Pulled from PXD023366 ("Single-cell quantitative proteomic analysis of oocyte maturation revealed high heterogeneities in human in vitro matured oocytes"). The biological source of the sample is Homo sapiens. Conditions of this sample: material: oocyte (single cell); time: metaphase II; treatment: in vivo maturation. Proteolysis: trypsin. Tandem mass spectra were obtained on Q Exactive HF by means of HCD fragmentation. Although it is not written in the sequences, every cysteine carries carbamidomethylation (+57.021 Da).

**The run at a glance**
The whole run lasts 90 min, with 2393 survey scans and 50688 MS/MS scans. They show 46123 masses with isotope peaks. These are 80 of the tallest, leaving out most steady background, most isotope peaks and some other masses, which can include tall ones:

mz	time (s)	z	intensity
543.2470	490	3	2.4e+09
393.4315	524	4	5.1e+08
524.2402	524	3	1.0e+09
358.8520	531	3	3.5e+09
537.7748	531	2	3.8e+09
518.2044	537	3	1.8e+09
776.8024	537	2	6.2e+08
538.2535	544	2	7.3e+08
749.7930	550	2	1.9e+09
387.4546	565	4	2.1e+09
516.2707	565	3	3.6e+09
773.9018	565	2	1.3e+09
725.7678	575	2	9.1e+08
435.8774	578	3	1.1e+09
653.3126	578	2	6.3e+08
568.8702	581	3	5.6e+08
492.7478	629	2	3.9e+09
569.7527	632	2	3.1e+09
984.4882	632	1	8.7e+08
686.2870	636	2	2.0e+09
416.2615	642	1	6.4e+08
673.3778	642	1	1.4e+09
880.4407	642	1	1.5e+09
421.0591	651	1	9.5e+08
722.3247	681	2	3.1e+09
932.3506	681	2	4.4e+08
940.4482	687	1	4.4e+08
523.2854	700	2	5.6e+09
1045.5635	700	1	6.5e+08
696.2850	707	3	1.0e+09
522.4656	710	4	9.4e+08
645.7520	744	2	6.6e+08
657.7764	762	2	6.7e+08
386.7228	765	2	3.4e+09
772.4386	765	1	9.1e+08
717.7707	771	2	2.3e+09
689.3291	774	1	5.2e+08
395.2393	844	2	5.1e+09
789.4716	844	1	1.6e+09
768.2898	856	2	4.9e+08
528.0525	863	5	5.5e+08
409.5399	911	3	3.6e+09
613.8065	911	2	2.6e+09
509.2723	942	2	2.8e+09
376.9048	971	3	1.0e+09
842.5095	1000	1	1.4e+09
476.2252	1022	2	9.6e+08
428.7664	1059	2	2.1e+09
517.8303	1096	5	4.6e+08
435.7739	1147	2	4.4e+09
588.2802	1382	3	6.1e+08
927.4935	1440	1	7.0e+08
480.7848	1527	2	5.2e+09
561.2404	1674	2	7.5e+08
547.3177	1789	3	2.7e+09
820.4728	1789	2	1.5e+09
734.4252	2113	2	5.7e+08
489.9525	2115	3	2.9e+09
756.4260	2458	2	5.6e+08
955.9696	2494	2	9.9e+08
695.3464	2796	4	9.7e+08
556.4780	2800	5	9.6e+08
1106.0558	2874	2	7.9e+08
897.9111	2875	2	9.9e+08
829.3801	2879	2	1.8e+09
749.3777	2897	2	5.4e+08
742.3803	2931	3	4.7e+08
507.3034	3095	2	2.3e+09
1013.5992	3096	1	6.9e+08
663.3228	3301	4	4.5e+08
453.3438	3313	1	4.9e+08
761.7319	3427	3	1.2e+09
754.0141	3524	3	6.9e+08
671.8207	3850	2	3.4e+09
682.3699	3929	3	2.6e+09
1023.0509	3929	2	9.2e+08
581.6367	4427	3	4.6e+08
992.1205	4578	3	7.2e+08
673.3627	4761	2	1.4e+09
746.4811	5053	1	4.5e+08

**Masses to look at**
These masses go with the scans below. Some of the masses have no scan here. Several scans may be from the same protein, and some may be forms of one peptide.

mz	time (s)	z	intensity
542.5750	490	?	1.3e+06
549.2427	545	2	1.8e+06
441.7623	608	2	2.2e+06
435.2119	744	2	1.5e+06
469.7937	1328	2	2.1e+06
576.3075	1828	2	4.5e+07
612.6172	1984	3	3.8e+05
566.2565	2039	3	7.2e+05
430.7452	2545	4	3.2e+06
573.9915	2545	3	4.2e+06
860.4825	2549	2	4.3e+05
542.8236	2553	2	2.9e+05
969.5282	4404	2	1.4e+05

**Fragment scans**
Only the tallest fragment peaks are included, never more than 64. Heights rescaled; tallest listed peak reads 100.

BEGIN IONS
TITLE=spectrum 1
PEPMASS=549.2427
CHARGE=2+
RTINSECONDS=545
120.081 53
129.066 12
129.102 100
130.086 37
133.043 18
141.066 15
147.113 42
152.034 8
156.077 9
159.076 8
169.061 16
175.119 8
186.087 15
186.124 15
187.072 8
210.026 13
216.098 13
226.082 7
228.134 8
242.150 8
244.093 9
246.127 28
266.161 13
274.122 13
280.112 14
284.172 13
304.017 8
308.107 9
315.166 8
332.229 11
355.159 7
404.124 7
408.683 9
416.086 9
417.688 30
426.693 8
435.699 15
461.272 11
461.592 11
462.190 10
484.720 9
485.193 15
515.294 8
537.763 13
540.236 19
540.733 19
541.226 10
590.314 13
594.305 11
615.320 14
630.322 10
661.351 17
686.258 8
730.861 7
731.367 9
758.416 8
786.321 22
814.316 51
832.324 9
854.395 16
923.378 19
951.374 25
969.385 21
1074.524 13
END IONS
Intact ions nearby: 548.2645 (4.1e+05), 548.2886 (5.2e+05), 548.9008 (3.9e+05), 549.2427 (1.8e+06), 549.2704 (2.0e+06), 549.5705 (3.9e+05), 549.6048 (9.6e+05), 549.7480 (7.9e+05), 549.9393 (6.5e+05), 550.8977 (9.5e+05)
Proposed sequence: KEDM[Oxidation]M[Oxidation]FHK
Confidence: good
Protein: Adenylate cyclase type 6 (ADCY6, O43306)
Fragment ions:
120.081 imm(F)
129.102 y1-H2O
130.086 y1-NH3
147.113 y1
266.161 y2-H2O
284.172 y2
355.159 b3-H2O
485.193 y7++
540.236 parent-H2O++
540.733 parent-NH3++
786.321 a6
814.316 b6
923.378 a7
951.374 b7
969.385 y7

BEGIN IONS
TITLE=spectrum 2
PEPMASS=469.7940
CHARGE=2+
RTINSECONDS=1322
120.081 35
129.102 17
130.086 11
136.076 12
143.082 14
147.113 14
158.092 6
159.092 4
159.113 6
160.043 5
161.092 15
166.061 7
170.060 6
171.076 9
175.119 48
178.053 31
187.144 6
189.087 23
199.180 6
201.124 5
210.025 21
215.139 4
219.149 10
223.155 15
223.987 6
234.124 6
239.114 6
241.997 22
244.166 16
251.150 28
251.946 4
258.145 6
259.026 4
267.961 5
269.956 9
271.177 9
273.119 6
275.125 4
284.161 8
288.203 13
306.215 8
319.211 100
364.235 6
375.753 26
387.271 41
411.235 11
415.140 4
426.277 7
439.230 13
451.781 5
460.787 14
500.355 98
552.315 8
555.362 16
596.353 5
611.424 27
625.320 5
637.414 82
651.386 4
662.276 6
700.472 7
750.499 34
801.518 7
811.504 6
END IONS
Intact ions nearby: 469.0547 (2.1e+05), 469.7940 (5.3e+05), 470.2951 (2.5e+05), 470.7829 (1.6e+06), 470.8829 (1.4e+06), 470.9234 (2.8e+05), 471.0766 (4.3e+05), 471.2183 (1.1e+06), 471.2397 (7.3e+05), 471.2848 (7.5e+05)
Proposed sequence: HTLLSLVR
Confidence: good
Protein: E3 ubiquitin-protein ligase UBR4 (UBR4, Q5T4S7)
Fragment ions:
158.092 y1-NH3
175.119 y1
239.114 b2
387.271 y3
460.787 parent-H2O++
552.315 b5
700.472 y6
801.518 y7

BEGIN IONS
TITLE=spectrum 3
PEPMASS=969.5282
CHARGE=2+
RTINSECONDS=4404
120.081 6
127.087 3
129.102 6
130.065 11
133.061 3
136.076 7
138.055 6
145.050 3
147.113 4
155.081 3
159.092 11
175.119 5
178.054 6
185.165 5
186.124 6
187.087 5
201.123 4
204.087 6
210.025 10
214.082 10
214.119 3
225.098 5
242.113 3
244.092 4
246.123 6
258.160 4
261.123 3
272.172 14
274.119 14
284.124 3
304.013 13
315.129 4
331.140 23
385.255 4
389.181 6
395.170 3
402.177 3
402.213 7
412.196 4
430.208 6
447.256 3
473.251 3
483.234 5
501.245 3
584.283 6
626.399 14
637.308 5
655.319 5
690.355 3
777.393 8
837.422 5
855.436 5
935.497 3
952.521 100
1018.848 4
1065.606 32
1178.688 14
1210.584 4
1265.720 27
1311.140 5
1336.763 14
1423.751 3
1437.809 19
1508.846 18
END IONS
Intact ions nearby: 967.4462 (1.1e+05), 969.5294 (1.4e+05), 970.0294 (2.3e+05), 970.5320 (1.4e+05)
Proposed sequence: SWGVATASLIPNDQLLPR
Confidence: firm
Protein: Caprin-2 (CAPRIN2, Q6IMN6)
Fragment ions:
159.092 imm(W)
175.119 y1
201.123 int(SL)
244.092 int(DQ)
246.123 a2
272.172 y2
274.119 b2
331.140 b3
385.255 y3
402.213 a4
412.196 b4-H2O
430.208 b4
473.251 a5
483.234 b5-H2O
501.245 b5
584.283 b6-H2O
626.399 y5
655.319 b7-H2O
855.436 b9-H2O
935.497 y8-NH3
952.521 y8
1065.606 y9
1178.688 y10
1265.720 y11
1336.763 y12
1437.809 y13
1508.846 y14

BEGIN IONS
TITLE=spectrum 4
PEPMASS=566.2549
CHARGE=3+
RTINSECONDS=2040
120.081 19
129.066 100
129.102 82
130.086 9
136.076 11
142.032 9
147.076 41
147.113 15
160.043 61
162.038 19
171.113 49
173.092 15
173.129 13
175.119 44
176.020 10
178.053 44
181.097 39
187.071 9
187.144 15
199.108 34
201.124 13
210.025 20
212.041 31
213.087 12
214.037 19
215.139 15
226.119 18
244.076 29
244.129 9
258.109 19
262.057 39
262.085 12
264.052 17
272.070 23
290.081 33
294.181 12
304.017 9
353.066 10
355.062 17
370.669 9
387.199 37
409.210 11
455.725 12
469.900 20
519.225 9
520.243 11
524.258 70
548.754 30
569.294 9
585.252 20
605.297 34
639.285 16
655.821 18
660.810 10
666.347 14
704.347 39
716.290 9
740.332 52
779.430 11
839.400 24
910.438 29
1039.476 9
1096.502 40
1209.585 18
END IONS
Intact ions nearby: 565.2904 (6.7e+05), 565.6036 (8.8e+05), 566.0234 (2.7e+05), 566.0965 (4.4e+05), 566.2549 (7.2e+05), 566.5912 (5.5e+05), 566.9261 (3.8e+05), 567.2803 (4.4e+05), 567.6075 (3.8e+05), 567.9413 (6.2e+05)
Proposed sequence: ECPTLGEAVTDHPDR
Confidence: good
Protein: T-cell leukemia/lymphoma protein 1A (TCL1A, P56279)
Fragment ions:
175.119 y1
258.109 int(GEA)
262.085 a2
272.070 b2-H2O
290.081 b2
370.669 y6++
387.199 y3
455.725 y8++
469.900 y13+++
520.243 y9++
524.258 y4
548.754 y10++
569.294 int(PTLGEA)
605.297 y11++
639.285 y5
655.821 y12++
704.347 y13++
740.332 y6
839.400 y7
910.438 y8
1039.476 y9
1096.502 y10
1209.585 y11

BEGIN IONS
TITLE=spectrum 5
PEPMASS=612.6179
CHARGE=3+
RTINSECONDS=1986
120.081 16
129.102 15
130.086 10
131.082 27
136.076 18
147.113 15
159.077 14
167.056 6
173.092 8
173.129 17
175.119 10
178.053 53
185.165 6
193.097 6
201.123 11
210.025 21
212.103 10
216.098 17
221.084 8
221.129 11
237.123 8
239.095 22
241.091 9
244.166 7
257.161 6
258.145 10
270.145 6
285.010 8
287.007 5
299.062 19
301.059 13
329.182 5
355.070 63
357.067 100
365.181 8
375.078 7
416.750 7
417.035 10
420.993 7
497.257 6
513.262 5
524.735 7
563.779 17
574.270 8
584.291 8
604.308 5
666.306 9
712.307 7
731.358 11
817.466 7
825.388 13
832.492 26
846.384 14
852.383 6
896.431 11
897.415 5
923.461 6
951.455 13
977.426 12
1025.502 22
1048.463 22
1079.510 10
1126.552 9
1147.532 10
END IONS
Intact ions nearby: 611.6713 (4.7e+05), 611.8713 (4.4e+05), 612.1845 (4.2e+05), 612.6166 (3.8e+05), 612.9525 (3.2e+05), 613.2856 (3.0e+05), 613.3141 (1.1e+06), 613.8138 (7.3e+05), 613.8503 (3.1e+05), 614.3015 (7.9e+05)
Proposed sequence: SASDNTLVAMDFSGHAGR
Confidence: firm
Protein: Growth factor receptor-bound protein 7 (GRB7, Q14451)
Fragment ions:
120.081 imm(F)
131.082 a2
159.077 b2
175.119 y1
497.257 y5
524.735 y10++
574.270 y11++
584.291 y6
731.358 y7
846.384 y8
977.426 y9
1048.463 y10
1147.532 y11

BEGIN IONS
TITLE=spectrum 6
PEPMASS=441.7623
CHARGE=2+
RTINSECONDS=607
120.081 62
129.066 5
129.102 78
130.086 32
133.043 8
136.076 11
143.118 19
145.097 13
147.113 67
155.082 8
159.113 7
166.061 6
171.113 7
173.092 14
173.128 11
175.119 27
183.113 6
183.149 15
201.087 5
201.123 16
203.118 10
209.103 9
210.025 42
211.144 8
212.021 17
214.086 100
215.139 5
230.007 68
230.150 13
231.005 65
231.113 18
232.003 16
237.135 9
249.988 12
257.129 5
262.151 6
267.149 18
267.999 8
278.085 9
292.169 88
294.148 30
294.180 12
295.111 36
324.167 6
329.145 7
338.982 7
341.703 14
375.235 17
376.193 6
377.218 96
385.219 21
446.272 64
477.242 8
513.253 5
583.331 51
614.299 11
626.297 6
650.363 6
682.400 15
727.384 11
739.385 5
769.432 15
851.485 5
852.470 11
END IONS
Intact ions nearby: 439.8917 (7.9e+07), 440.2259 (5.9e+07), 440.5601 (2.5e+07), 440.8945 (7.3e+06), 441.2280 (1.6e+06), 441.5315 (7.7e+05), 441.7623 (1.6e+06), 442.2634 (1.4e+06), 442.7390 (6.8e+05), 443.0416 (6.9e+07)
Proposed sequence: LSVHALSR
Confidence: firm
Protein: DnaJ homolog subfamily C member 13 (DNAJC13, O75165)
Fragment ions:
173.128 a2
175.119 y1
183.113 b2-H2O
201.123 b2
262.151 y2
292.169 y5++
324.167 int(SVH)
341.703 y6++
375.235 y3
385.219 y7++
446.272 y4
583.331 y5
682.400 y6
769.432 y7

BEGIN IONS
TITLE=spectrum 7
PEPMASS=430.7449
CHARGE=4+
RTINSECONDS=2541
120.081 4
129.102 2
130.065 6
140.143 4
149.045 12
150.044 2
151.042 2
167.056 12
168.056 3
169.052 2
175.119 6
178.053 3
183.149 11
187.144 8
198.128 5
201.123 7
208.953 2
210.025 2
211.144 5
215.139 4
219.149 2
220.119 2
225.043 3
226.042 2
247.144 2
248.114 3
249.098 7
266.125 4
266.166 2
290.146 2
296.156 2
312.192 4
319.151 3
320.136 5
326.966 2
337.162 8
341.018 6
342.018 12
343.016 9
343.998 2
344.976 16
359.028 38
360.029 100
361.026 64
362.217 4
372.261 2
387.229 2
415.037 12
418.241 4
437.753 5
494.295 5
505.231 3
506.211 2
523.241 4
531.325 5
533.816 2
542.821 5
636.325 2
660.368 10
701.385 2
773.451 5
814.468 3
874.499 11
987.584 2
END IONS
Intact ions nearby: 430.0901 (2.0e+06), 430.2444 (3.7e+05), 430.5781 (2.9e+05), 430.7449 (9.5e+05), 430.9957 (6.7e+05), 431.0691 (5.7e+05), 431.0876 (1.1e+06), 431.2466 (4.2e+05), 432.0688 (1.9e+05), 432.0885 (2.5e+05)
Proposed sequence: QHAWLPLTIEIKDR
Confidence: firm
Protein: T-cell leukemia/lymphoma protein 1A (TCL1A, P56279)
Fragment ions:
175.119 y1
248.114 b2-H2O
249.098 b2-NH3
266.125 b2
266.166 y4++
290.146 y2
312.192 int(PLT)
319.151 b3-H2O
320.136 b3-NH3
337.162 b3
362.217 y9+++
387.229 y6++
418.241 y3
437.753 y7++
494.295 y8++
505.231 b4-H2O
506.211 b4-NH3
523.241 b4
531.325 y4
533.816 y9-H2O++
542.821 y9++
636.325 b5
660.368 y5
773.451 y6
874.499 y7
987.584 y8

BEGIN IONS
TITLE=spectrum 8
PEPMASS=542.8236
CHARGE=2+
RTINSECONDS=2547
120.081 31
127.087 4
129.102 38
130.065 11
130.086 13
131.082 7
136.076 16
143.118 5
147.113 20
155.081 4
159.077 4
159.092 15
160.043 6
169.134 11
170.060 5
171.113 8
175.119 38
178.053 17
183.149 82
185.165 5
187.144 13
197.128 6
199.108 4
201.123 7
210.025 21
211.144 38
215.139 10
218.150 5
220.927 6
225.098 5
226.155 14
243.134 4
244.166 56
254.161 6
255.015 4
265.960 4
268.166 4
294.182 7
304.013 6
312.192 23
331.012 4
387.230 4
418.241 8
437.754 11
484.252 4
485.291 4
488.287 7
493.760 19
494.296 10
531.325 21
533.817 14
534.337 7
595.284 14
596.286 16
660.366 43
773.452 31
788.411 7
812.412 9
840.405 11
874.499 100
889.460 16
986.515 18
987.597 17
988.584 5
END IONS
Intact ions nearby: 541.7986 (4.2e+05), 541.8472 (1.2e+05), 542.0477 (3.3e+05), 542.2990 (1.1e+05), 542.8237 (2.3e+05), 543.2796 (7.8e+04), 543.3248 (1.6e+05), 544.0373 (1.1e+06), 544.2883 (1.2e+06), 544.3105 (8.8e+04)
Relative to scan 7, the neutral mass is about 635.32 Da lighter. Shared peaks include scan 7's y3, y4, y5, y6, y6++, y7, y7++ and y8++.
Proposed sequence: PLTIEIKDR
Confidence: firm
Protein: T-cell leukemia/lymphoma protein 1A (TCL1A, P56279)
Fragment ions:
175.119 y1
183.149 a2
187.144 int(LT-CO)
197.128 int(LT-H2O)
211.144 b2
215.139 int(LT)
243.134 int(IE)
294.182 b3-H2O
312.192 b3
387.230 y6++
418.241 y3
437.754 y7++
485.291 y8-H2O++
494.296 y8++
531.325 y4
533.817 parent-H2O++
660.366 y5
773.452 y6
874.499 y7

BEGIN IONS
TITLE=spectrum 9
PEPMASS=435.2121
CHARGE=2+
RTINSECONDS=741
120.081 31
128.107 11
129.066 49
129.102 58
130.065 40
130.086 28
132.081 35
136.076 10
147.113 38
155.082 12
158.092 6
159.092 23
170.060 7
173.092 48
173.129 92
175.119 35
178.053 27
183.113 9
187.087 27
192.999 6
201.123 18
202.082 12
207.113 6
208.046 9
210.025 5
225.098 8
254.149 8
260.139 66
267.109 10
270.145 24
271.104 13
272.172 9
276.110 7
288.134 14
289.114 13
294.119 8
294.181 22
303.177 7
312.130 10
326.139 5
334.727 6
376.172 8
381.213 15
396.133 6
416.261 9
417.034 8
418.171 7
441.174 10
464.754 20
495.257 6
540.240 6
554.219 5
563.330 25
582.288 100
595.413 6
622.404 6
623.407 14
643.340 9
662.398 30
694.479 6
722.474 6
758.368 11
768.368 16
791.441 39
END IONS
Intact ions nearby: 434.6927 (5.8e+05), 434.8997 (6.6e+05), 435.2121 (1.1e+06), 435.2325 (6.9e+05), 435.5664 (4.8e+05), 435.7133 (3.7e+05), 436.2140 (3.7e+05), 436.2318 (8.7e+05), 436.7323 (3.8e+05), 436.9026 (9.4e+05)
Proposed sequence: TWSNSFK
Confidence: firm
Protein: Sperm-egg fusion protein Juno (IZUMO1R, A6ND01)
Fragment ions:
120.081 imm(F)
129.102 y1-H2O
130.086 y1-NH3
147.113 y1
159.092 imm(W)
260.139 a2
271.104 int(SNS-H2O)
288.134 b2
289.114 int(SNS)
294.181 y2
376.172 y6-NH3++
381.213 y3
495.257 y4
582.288 y5
768.368 y6
Likely co-fragmented peptide: TVSSHEVFLQR, 3+, precursor 434.90. Ions: y1 175.119, b2 201.123, y2 303.177, y3 416.261, y4 563.330, y5 662.398, y6 791.441

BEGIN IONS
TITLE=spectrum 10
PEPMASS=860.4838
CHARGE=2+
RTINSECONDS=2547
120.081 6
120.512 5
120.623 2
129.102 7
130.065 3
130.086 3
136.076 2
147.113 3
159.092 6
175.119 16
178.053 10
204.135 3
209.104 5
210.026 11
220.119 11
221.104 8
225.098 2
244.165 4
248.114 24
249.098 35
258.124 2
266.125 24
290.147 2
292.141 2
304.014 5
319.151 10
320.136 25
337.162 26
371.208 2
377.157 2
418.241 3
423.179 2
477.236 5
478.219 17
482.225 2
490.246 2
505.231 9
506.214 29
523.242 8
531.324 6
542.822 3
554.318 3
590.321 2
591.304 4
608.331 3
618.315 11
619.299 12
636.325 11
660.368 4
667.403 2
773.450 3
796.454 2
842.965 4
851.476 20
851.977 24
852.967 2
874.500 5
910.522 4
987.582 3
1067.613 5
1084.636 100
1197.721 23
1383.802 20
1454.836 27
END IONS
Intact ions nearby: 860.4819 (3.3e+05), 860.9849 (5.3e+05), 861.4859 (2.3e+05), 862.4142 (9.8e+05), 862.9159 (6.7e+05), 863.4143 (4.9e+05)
The same neutral mass as scan 7, at another charge and at about the same time. Shared peaks include scan 7's y2, y3, y4, y5, y6, y7, y8 and y9++.
Proposed sequence: QHAWLPLTIEIKDR
Confidence: firm
Protein: T-cell leukemia/lymphoma protein 1A (TCL1A, P56279)
Fragment ions:
159.092 imm(W)
175.119 y1
209.104 int(HA)
248.114 b2-H2O
249.098 b2-NH3
258.124 int(AW)
266.125 b2
290.147 y2
319.151 b3-H2O
320.136 b3-NH3
337.162 b3
371.208 int(AWL)
418.241 y3
505.231 b4-H2O
506.214 b4-NH3
523.242 b4
531.324 y4
542.822 y9++
554.318 int(PLTIE)
608.331 a5
618.315 b5-H2O
619.299 b5-NH3
636.325 b5
660.368 y5
667.403 int(PLTIEI)
773.450 y6
796.454 y13++
851.476 parent-H2O++
851.977 parent-H2O++ iso1
874.500 y7
987.582 y8
1067.613 y9-NH3
1084.636 y9
1197.721 y10
1383.802 y11
1454.836 y12

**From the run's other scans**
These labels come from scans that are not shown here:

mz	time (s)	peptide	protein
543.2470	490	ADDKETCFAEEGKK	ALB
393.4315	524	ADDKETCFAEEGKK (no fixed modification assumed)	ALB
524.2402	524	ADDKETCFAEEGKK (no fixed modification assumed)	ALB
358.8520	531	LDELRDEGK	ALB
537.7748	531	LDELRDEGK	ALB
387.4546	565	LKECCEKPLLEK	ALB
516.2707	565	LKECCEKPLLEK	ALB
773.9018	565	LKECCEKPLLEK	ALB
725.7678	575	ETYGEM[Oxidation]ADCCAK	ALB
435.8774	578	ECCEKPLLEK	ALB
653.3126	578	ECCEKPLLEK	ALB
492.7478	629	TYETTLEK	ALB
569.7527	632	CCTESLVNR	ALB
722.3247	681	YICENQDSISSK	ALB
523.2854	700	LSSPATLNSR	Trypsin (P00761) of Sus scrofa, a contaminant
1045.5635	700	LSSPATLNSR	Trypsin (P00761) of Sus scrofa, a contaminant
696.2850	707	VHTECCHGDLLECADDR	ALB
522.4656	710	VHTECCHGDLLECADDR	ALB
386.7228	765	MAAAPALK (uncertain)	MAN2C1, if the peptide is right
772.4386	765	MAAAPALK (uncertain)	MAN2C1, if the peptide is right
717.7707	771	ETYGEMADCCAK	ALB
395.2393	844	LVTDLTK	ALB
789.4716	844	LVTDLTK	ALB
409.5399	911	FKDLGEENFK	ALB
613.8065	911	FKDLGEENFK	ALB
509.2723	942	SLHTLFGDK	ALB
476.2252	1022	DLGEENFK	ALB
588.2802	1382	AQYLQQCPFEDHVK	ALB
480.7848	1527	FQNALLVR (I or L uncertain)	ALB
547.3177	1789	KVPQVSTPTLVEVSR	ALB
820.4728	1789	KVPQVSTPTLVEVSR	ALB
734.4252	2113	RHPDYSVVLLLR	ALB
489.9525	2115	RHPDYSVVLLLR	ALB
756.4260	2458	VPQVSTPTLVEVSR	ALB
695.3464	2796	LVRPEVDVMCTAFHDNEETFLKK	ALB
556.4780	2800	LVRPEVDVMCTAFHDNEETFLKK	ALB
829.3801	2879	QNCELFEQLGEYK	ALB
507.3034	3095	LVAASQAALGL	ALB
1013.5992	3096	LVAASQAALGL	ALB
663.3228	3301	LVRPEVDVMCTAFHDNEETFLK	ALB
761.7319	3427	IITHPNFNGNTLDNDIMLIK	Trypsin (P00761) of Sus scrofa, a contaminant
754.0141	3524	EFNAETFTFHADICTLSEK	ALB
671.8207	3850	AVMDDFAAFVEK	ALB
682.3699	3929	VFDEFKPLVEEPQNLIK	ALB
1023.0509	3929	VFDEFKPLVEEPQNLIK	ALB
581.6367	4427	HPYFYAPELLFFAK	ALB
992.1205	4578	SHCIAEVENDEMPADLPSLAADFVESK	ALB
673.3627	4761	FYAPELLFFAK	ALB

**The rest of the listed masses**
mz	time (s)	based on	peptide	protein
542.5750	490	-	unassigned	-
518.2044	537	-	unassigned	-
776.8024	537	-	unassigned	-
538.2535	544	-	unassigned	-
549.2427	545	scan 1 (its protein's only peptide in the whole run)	KEDM[Oxidation]M[Oxidation]FHK	ADCY6 (rests on one peptide)
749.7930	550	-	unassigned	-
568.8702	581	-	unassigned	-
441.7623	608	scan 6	LSVHALSR	DNAJC13
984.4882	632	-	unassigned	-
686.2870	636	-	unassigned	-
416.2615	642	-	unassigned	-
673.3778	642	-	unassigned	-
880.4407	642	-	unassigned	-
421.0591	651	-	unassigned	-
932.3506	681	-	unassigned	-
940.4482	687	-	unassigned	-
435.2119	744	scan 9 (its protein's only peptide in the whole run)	TWSNSFK	IZUMO1R (rests on one peptide)
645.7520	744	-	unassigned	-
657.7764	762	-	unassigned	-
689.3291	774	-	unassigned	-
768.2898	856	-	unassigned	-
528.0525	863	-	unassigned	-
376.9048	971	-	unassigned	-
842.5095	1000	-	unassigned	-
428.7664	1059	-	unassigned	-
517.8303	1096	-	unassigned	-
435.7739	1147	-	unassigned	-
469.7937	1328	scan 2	HTLLSLVR	UBR4
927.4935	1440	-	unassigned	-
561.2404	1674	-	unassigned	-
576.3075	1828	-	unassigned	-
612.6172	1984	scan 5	SASDNTLVAMDFSGHAGR	GRB7
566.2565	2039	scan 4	ECPTLGEAVTDHPDR	TCL1A
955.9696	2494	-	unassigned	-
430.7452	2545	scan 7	QHAWLPLTIEIKDR	TCL1A
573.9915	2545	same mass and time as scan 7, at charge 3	QHAWLPLTIEIKDR	TCL1A
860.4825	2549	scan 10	QHAWLPLTIEIKDR	TCL1A
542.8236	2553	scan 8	PLTIEIKDR	TCL1A
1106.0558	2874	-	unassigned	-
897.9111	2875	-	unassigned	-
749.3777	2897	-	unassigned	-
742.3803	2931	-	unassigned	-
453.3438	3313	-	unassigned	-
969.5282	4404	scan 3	SWGVATASLIPNDQLLPR	CAPRIN2
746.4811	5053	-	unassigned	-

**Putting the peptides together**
- Scans 4, 7, 8 and 10: 3 peptides of T-cell leukemia/lymphoma protein 1A (TCL1A, P56279). These scans cover residues 3-17 and 31-44 of its 114 residues.